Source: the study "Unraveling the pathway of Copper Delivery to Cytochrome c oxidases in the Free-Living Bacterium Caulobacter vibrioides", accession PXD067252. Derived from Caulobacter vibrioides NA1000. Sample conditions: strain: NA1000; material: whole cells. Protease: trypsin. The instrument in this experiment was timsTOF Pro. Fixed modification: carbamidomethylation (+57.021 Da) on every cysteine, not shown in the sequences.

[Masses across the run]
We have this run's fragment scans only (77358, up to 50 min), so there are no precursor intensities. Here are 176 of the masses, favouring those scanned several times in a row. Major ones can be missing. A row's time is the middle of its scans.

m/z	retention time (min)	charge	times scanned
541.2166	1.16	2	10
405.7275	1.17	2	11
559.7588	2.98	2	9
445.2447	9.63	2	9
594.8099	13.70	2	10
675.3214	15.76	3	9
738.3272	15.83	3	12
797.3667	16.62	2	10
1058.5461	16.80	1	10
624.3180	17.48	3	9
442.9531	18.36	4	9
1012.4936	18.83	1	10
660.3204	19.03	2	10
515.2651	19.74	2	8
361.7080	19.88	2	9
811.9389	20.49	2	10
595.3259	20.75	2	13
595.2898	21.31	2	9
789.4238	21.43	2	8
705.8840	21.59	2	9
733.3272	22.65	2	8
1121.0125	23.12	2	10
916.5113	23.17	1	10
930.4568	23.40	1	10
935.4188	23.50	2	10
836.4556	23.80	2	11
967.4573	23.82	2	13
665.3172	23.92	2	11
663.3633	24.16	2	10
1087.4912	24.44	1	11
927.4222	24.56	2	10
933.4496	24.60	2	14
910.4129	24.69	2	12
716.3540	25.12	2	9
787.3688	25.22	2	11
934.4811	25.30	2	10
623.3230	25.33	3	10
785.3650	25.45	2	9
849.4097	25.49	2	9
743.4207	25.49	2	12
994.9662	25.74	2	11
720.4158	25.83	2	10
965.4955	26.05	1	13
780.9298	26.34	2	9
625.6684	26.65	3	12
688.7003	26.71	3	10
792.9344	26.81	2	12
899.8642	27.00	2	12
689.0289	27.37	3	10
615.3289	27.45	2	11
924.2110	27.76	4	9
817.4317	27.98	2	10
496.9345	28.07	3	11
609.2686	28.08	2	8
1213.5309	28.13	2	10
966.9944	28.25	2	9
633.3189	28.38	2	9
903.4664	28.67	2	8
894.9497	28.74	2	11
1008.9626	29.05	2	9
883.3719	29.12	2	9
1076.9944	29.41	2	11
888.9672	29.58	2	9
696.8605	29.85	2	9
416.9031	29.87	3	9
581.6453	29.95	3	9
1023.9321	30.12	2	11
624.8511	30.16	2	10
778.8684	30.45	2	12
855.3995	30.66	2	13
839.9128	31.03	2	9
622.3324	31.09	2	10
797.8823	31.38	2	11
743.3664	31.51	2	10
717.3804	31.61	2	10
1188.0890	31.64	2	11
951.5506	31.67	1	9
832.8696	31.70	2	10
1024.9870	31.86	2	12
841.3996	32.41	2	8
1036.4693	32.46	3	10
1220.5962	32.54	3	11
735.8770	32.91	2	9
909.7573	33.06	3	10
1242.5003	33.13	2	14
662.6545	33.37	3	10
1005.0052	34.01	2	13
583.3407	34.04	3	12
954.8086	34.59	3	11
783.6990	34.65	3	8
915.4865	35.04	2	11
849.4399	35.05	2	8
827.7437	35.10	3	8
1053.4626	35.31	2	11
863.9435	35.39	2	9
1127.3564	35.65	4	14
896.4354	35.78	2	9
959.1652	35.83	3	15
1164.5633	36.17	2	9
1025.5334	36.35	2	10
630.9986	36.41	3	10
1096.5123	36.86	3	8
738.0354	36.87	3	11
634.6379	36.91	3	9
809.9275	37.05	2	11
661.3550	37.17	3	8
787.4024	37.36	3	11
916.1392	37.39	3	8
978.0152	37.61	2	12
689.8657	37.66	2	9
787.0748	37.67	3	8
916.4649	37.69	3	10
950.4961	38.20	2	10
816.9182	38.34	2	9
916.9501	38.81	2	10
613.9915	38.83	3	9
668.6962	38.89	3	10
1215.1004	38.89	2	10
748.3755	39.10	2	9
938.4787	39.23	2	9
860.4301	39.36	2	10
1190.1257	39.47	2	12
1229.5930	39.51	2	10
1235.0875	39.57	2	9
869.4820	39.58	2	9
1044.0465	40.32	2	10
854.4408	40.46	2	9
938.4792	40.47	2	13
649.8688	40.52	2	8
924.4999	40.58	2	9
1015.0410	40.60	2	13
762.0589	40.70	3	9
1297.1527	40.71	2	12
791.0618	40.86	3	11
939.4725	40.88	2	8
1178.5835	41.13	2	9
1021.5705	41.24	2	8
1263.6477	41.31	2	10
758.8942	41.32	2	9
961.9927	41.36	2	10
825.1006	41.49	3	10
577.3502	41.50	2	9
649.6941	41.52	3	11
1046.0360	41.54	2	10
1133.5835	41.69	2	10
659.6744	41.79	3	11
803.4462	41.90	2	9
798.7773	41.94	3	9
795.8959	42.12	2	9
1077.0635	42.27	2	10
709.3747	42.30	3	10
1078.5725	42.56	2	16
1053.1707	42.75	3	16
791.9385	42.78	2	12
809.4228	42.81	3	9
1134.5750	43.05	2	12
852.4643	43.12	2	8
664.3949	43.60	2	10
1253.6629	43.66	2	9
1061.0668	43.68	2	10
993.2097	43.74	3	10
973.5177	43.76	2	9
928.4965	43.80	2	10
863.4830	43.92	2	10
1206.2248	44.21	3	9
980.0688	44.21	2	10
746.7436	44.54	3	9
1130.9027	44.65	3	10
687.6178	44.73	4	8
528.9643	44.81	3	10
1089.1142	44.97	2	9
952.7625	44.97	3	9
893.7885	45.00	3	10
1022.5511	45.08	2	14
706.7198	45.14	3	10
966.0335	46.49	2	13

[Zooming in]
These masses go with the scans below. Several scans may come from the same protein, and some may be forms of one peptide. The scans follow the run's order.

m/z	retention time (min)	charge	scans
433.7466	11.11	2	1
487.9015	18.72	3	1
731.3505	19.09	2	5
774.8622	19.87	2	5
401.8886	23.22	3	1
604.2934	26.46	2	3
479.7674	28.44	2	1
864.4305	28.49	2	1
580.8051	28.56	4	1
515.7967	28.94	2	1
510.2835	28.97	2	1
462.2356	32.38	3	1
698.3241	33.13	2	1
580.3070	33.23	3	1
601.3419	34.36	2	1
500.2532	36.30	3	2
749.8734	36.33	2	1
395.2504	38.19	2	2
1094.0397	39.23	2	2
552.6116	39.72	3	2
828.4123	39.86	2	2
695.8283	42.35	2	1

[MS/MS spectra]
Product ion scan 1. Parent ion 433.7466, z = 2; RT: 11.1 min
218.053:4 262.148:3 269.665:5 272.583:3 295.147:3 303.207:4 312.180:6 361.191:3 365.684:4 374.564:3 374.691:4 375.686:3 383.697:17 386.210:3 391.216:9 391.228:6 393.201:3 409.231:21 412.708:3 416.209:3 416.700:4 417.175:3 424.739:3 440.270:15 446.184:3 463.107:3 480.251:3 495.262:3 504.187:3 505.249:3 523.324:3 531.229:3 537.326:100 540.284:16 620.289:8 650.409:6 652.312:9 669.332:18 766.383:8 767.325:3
Rank 1: TDIPHRK (probable)
Protein: Protein FlbE (flbE, Q04953)
Fragment ions:
440.270 y3 +HRK
537.326 y4 +P
650.409 y5 +I
424.739 precursor-H2O++

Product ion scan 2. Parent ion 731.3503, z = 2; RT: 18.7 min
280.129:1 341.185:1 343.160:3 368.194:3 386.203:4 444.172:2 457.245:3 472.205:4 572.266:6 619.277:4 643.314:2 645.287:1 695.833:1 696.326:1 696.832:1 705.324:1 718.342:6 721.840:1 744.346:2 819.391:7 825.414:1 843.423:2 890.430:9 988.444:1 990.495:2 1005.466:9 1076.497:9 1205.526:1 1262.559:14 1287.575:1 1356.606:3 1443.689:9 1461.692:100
Rank 1: AKGEADATVFCHR (confident)
Protein: N-acetylmuramate/N-acetylglucosamine kinase (amgK, Q9A2M2)
Fragment ions:
472.205 y3 +CHR
619.277 y4 +F
718.342 y5 +V
819.391 y6 +T
890.430 y7 +A
1005.466 y8 +D
1076.497 y9 +A
1205.526 y10 +E
1262.559 y11 +G
695.833 y12++ +K
386.203 b4
457.245 b5 +A
572.266 b6 +D
643.314 b7 +A
744.346 b8 +T
843.423 b9 +V
990.495 b10 +F
1287.575 b12 +CH
988.444 y8-NH3
368.194 b4-H2O
825.414 b9-H2O
1461.692 precursor

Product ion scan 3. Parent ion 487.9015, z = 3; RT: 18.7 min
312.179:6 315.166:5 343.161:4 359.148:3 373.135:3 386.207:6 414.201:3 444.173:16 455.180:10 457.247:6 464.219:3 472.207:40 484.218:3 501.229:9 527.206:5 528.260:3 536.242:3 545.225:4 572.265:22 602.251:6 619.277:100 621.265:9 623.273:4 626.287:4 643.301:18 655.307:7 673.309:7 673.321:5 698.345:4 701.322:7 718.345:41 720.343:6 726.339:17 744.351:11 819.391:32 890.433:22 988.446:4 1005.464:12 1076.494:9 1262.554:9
The same neutral mass as scan 2, at another charge and at about the same time. Shared peaks include that scan's y3, y4, y5, y6, y7, y8, y9 and y11.
Rank 1: AKGEADATVFCHR (confident)
Protein: N-acetylmuramate/N-acetylglucosamine kinase (amgK, Q9A2M2)
Fragment ions:
312.179 y2 +HR
472.207 y3 +C
619.277 y4 +F
718.345 y5 +V
819.391 y6 +T
890.433 y7 +A
1005.464 y8 +D
1076.494 y9 +A
1262.554 y11 +GE
464.219 y12+++ +K
386.207 b4
457.247 b5 +A
572.265 b6 +D
643.301 b7 +A
744.351 b8 +T
455.180 y3-NH3
602.251 y4-NH3
701.322 y5-NH3
988.446 y8-NH3
623.273 y11-NH3++
626.287 b7-NH3
726.339 b8-H2O
315.166 KGE internal
373.135 GEAD internal

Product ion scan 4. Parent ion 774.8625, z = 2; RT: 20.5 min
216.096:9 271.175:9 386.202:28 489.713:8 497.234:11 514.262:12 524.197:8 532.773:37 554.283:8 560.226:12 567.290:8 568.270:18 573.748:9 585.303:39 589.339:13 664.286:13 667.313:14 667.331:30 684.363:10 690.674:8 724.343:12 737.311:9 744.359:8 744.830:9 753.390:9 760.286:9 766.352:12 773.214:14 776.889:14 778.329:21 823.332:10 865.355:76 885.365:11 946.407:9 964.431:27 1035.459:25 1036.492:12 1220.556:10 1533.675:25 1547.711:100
Rank 1: TNLGQAVSNCGNGTR (confident)
Protein: TonB-dependent receptor (CCNA_02895, A0A0H3CBQ7)
Fragment ions:
664.286 y6
778.329 y7 +N
865.355 y8 +S
964.431 y9 +V
1035.459 y10 +A
1220.556 y12 +GQ
667.313 y13++ +L
724.343 y14++ +N
216.096 b2 +TN
386.202 b4 +LG
514.262 b5 +Q
585.303 b6 +A
684.363 b7 +V
946.407 y9-H2O
573.748 y11-NH3++
497.234 b5-NH3
567.290 b6-H2O
568.270 b6-NH3
667.331 b7-NH3
753.390 b8-H2O
766.352 precursor-NH3++

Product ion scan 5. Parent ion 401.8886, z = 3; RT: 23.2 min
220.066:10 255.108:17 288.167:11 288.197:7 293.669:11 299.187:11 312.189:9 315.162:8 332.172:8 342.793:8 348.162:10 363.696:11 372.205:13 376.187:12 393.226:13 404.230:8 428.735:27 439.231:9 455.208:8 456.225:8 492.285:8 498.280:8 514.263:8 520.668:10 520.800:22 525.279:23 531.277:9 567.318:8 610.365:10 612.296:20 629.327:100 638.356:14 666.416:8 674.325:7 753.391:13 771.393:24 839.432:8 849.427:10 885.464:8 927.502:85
Rank 1: YLAARPELDR (probable)
Protein: N-acetylmuramate/N-acetylglucosamine kinase (amgK, Q9A2M2)
Fragment ions:
629.327 y5
315.162 y5++
428.735 y7++ +AR
927.502 y8 +A
520.800 y9++ +L
288.167 b5++
514.263 y4-H2O
612.296 y5-NH3
839.432 y7-NH3

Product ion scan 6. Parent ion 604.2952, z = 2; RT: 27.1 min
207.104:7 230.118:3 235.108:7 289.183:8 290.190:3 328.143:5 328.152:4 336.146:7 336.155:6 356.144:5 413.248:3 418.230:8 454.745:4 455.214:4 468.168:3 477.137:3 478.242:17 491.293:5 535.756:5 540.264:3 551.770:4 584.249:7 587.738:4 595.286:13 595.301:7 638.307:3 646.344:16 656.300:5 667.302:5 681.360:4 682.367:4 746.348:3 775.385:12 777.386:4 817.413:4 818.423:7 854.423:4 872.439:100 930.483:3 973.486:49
Rank 1: SFTPEEVEAAK (confident)
Protein: Protein FlbE (flbE, Q04953)
Fragment ions:
418.230 y4
646.344 y6 +EV
775.385 y7 +E
872.439 y8 +P
973.486 y9 +T
235.108 b2 +SF
336.155 b3 +T
854.423 y8-H2O
478.242 y9-H2O++
551.770 y10-H2O++
595.286 precursor-H2O++
328.152 TPE internal
356.144 PEE internal
455.214 PEEV internal

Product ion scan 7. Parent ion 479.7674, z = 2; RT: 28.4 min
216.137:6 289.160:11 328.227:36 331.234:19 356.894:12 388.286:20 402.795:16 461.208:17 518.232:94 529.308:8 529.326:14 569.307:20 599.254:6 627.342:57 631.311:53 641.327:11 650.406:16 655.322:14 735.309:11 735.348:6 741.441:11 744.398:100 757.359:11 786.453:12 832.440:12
Rank 1: TLLIGGDNR (confident)
Protein: Holdfast synthesis protein HfsA (hfsA, A0A0H3CCB5)
Fragment ions:
289.160 y2 +NR
461.208 y4 +GD
518.232 y5 +G
631.311 y6 +I
744.398 y7 +L
328.227 b3 +TLL

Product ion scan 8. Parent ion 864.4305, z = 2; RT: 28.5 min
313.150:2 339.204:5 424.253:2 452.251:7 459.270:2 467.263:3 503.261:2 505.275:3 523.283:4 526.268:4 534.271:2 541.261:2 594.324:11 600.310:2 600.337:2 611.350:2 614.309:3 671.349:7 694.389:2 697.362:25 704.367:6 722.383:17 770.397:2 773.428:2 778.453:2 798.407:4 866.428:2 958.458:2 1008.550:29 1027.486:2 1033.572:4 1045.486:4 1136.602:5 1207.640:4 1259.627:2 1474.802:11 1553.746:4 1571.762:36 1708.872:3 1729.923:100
Rank 1: GVPQSTLSATDPDVGAGR (probable)
Protein: TonB-dependent receptor (CCNA_02895, A0A0H3CBQ7)
Fragment ions:
459.270 y5
671.349 y7 +PD
958.458 y10 +ATD
1045.486 y11 +S
1259.627 y13 +TL
1571.762 y16 +PQS
770.397 b8
1553.746 b17
1027.486 y11-H2O

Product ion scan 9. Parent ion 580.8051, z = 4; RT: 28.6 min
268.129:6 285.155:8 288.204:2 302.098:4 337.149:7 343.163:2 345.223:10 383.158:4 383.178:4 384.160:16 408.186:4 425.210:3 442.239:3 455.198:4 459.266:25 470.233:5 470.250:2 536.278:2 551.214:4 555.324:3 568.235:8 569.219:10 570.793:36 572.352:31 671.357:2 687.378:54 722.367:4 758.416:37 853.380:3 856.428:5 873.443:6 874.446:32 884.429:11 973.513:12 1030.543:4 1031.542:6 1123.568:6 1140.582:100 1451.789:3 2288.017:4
Rank 1: YPNVVGRSVADARWFQEGLR (probable)
Protein: Methyl-accepting chemotaxis protein (CCNA_00160, A0A0H3C641)
Fragment ions:
288.204 y2 +LR
345.223 y3 +G
874.446 y15++
973.513 y17++ +VV
1030.543 y18++ +N
687.378 y18+++
873.443 b8
856.428 b8-NH3
1140.582 b11-H2O
570.793 b11-H2O++
Likely also present: QGVDADINGLR (2+), giving b3 285.155, y4 459.266, y5 572.352, y7 758.416

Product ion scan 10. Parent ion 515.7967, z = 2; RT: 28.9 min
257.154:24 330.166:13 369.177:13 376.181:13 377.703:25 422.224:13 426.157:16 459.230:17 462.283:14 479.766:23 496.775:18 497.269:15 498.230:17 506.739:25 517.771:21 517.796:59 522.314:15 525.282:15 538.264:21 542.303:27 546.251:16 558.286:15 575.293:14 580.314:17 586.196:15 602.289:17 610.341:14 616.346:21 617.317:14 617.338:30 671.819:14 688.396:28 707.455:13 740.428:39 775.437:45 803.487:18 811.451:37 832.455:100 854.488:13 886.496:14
Rank 1: VVGSISEIAR (probable)
Protein: histidine kinase (CCNA_03436, A0A0H3CBK8)
Fragment ions:
688.396 y6
775.437 y7 +S
832.455 y8 +G
558.286 y5-NH3
330.166 ISE internal

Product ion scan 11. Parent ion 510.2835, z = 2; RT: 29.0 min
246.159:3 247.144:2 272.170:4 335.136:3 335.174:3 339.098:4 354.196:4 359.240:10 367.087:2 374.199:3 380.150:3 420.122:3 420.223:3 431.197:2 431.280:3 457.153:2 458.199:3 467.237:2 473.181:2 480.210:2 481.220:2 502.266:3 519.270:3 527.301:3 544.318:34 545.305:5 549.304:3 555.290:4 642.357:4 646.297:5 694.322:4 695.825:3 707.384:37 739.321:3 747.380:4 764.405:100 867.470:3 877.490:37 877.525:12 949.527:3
Rank 1: AALGYNALAR (confident)
Protein: N-acetylmuramate/N-acetylglucosamine kinase (amgK, Q9A2M2)
Fragment ions:
246.159 y2 +AR
359.240 y3 +L
544.318 y5 +NA
707.384 y6 +Y
354.196 y6++
764.405 y7 +G
877.490 y8 +L
747.380 y7-NH3
335.136 GYN internal

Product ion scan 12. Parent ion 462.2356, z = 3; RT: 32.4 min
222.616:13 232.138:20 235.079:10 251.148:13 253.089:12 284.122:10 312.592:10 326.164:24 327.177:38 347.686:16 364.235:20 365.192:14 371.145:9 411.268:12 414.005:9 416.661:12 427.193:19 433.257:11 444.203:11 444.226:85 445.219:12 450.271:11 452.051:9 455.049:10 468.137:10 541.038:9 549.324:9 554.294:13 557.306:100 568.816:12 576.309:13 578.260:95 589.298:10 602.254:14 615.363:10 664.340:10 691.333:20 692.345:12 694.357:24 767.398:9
Rank 1: HDPIDLHLPDGR (confident)
Protein: histidine kinase (CCNA_03436, A0A0H3CBK8)
Fragment ions:
232.138 y2 +GR
444.226 y4 +PD
222.616 y4++
557.306 y5 +L
694.357 y6 +H
347.686 y6++
253.089 b2 +HD
578.260 b5 +PID
691.333 b6 +L
427.193 y4-NH3
235.079 b2-H2O
445.219 b4-H2O
364.235 LHL internal

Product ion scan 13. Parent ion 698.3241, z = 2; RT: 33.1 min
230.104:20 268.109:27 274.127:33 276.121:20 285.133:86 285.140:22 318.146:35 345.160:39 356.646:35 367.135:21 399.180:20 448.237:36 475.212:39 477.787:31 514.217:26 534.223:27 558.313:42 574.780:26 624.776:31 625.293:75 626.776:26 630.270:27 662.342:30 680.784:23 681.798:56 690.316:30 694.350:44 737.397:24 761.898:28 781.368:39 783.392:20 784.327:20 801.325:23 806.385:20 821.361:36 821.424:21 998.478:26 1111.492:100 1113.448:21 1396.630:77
Rank 1: FHNDTWFDSVK (confident)
Protein: TonB-dependent receptor (CCNA_02895, A0A0H3CBQ7)
Fragment ions:
448.237 y4
781.368 y6 +WF
1111.492 y9 +NDT
624.776 y10++ +H
285.133 b2 +FH
399.180 b3 +N
801.325 b6 +DTW
367.135 HND internal

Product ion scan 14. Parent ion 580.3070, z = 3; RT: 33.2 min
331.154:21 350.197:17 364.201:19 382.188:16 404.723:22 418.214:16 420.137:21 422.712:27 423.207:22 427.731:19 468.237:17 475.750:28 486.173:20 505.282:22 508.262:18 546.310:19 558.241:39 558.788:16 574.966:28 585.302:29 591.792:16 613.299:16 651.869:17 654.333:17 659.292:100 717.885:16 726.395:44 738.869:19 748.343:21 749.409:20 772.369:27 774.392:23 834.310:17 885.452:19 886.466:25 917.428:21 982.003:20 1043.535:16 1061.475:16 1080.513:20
Rank 1: QREQALQLLTHDMR (probable)
Protein: histidine kinase (CCNA_03436, A0A0H3CBK8)
Fragment ions:
558.241 y4
659.292 y5 +T
772.369 y6 +L
885.452 y7 +L
613.299 b5
726.395 b6 +L
427.731 b7++ +Q
654.333 y11-H2O++
475.750 b8-NH3++
774.392 b13-NH3++

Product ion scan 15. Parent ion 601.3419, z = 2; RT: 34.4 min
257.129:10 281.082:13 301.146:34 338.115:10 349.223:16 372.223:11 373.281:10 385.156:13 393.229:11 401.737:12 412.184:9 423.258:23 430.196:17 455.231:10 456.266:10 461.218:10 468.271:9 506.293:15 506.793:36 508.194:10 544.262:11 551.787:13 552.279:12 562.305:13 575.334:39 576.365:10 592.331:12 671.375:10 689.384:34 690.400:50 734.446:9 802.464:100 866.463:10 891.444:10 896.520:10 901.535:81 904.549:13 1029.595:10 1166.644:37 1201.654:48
Rank 1: ATQVLNSDLLK (confident)
Protein: TonB-dependent receptor (CCNA_02895, A0A0H3CBQ7)
Fragment ions:
373.281 y3 +LLK
575.334 y5 +SD
689.384 y6 +N
802.464 y7 +L
401.737 y7++
901.535 y8 +V
1029.595 y9 +Q
301.146 b3 +ATQ
671.375 y6-H2O
393.229 y7-NH3++
506.293 y9-H2O++
506.793 y9-NH3++
592.331 precursor-H2O++
430.196 LNSD internal

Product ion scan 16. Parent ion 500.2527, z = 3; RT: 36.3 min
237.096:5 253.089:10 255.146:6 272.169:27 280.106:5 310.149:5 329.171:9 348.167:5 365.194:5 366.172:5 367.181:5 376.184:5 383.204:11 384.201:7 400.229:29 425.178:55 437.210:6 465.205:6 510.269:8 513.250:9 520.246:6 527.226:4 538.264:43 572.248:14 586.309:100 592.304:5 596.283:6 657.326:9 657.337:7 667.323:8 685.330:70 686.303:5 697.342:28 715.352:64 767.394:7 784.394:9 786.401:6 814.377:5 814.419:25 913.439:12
Rank 1: TAHDIFVEWQPR (confident)
Protein: N-acetylmuramate/N-acetylglucosamine kinase (amgK, Q9A2M2)
Fragment ions:
272.169 y2 +PR
400.229 y3 +Q
586.309 y4 +W
715.352 y5 +E
814.419 y6 +V
310.149 b3 +TAH
425.178 b4 +D
538.264 b5 +I
685.330 b6 +F
784.394 b7 +V
913.439 b8 +E
255.146 y2-NH3
383.204 y3-NH3
697.342 y5-H2O
520.246 b5-H2O
667.323 b6-H2O
510.269 a5
657.337 a6
376.184 DIF internal

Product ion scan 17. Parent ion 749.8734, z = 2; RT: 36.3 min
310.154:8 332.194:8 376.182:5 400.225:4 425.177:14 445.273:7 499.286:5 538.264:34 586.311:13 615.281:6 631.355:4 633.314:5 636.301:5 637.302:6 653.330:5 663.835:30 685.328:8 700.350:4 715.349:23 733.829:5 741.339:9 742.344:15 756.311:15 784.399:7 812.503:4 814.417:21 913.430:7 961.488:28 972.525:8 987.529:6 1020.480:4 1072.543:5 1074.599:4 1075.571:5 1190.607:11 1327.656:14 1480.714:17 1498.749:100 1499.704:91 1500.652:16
Same neutral mass as scan 16, in a different charge state and at about the same time. Shared peaks include scan 16's b5, b6, b7, b8, y3, y4, y5 and y6.
Rank 1: TAHDIFVEWQPR (confident)
Protein: N-acetylmuramate/N-acetylglucosamine kinase (amgK, Q9A2M2)
Fragment ions:
400.225 y3 +QPR
586.311 y4 +W
715.349 y5 +E
814.417 y6 +V
961.488 y7 +F
663.835 y10++ +HDI
310.154 b3 +TAH
425.177 b4 +D
538.264 b5 +I
685.328 b6 +F
784.399 b7 +V
913.430 b8 +E
1498.749 precursor

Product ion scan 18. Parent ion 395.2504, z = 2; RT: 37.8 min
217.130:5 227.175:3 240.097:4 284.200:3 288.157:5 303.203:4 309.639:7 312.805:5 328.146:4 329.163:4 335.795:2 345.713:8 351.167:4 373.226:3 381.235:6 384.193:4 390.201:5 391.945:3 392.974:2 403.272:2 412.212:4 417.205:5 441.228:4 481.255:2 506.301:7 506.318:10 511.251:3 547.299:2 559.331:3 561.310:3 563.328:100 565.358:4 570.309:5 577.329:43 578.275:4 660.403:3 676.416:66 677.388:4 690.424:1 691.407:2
Rank 1: ILGIFAR (possible)
Protein: N-acetylmuramate/N-acetylglucosamine kinase (amgK, Q9A2M2), if the peptide is right
Fragment ions:
506.301 y4
563.328 y5 +G
676.416 y6 +L
227.175 b2 +IL
284.200 b3 +G

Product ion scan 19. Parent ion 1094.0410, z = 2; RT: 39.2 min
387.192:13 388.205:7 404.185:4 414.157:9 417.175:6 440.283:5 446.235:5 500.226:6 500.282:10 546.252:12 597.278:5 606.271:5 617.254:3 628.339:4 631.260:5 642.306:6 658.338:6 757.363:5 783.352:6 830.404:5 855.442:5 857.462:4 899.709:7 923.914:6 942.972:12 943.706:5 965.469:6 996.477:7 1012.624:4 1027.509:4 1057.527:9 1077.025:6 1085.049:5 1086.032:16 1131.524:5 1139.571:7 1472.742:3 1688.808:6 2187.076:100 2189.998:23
Rank 1: QSSEIIGDSITAEDIGALPDR (probable)
Protein: TonB-dependent receptor (CCNA_02895, A0A0H3CBQ7)
Fragment ions:
387.192 y3 +PDR
500.282 y4 +L
628.339 y6 +GA
1472.742 y14
942.972 y18++
658.338 b6
830.404 b8 +GD
1139.571 y11-H2O
414.157 b4-H2O
1085.049 precursor-H2O++
2187.076 precursor

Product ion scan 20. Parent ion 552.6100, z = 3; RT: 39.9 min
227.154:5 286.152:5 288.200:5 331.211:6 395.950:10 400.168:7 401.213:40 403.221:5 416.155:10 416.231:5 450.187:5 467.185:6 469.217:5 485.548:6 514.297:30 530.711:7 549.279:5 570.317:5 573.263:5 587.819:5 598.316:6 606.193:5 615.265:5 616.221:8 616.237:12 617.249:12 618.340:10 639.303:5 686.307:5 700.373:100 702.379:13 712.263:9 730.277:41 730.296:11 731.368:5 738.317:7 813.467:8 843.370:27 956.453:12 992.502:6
Rank 1: DYHAENLIWLPER (confident)
Protein: N-acetylmuramate/N-acetylglucosamine kinase (amgK, Q9A2M2)
Fragment ions:
401.213 y3 +PER
514.297 y4 +L
700.373 y5 +W
813.467 y6 +I
416.155 b3 +DYH
616.237 b5 +AE
730.277 b6 +N
843.370 b7 +L
956.453 b8 +I
286.152 y2-H2O
712.263 b6-H2O

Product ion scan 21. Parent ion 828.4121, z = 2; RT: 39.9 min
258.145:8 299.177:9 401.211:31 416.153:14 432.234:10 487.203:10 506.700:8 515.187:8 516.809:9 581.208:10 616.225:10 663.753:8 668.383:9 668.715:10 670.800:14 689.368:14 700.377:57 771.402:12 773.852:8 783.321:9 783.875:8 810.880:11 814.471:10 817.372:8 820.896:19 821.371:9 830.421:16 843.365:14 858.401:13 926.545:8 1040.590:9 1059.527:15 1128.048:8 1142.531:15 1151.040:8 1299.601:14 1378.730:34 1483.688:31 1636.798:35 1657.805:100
Same neutral mass as scan 20, at another charge and at about the same time. The peaks in common include scan 20's b3, b5, b7, y3 and y5.
Rank 1: DYHAENLIWLPER (confident)
Protein: N-acetylmuramate/N-acetylglucosamine kinase (amgK, Q9A2M2)
Fragment ions:
401.211 y3 +PER
700.377 y5 +WL
926.545 y7 +LI
1040.590 y8 +N
689.368 y11++ +HAE
416.153 b3 +DYH
487.203 b4 +A
616.225 b5 +E
843.365 b7 +NL
1142.531 b9 +IW

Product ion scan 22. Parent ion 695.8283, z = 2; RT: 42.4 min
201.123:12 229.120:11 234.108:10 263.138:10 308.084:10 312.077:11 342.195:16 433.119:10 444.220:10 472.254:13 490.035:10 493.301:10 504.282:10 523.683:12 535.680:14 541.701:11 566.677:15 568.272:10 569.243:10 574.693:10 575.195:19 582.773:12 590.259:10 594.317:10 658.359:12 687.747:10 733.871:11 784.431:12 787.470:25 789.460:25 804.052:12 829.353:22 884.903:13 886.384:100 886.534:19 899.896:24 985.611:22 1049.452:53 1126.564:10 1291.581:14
Rank 1: VELYGFDNFMR (confident)
Protein: TonB-dependent receptor (CCNA_02895, A0A0H3CBQ7)
Fragment ions:
829.353 y6
886.384 y7 +G
1049.452 y8 +Y
1291.581 y10 +EL
229.120 b2 +VE
201.123 a2

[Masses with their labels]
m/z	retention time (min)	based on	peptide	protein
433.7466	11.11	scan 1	TDIPHRK	flbE
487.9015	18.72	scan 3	AKGEADATVFCHR	amgK
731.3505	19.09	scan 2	AKGEADATVFCHR	amgK
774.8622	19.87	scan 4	TNLGQAVSNCGNGTR	TonB-dependent receptor (A0A0H3CBQ7)
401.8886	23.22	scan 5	YLAARPELDR	amgK
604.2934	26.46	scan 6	SFTPEEVEAAK	flbE
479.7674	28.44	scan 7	TLLIGGDNR	hfsA
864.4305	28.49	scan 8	GVPQSTLSATDPDVGAGR	TonB-dependent receptor (A0A0H3CBQ7)
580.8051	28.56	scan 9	YPNVVGRSVADARWFQEGLR	Methyl-accepting chemotaxis protein (A0A0H3C641)
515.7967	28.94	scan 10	VVGSISEIAR	histidine kinase (A0A0H3CBK8)
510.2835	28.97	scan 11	AALGYNALAR	amgK
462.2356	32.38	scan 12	HDPIDLHLPDGR	histidine kinase (A0A0H3CBK8)
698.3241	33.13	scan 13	FHNDTWFDSVK	TonB-dependent receptor (A0A0H3CBQ7)
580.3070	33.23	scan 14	QREQALQLLTHDMR	histidine kinase (A0A0H3CBK8)
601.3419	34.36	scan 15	ATQVLNSDLLK	TonB-dependent receptor (A0A0H3CBQ7)
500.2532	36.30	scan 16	TAHDIFVEWQPR	amgK
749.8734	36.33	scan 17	TAHDIFVEWQPR	amgK
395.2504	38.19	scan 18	ILGIFAR (uncertain)	amgK, if the peptide is right
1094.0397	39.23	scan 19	QSSEIIGDSITAEDIGALPDR	TonB-dependent receptor (A0A0H3CBQ7)
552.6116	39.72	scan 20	DYHAENLIWLPER	amgK
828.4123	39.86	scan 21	DYHAENLIWLPER	amgK
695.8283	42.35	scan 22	VELYGFDNFMR	TonB-dependent receptor (A0A0H3CBQ7)

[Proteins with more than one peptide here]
- Scans 1 and 6: 2 peptides of Protein FlbE (flbE, Q04953). These scans cover residues 2-8 and 31-41 of its 212 residues.
- Scans 2, 3, 5, 11, 16, 17, 20 and 21: 5 peptides of N-acetylmuramate/N-acetylglucosamine kinase (amgK, Q9A2M2). These scans cover residues 71-80, 178-189, 212-237 and 283-292 of its 363 residues. Scan 18 may belong here too.
- Scans 4, 8, 13, 15, 19 and 22: 6 peptides of TonB-dependent receptor (CCNA_02895, A0A0H3CBQ7). These scans cover residues 70-90, 257-271, 517-527, 581-591, 934-951 and 1043-1053 of its 1073 residues.
- Scans 10, 12 and 14: 3 peptides of histidine kinase (CCNA_03436, A0A0H3CBK8). These scans cover residues 144-153, 489-500 and 535-548 of its 761 residues.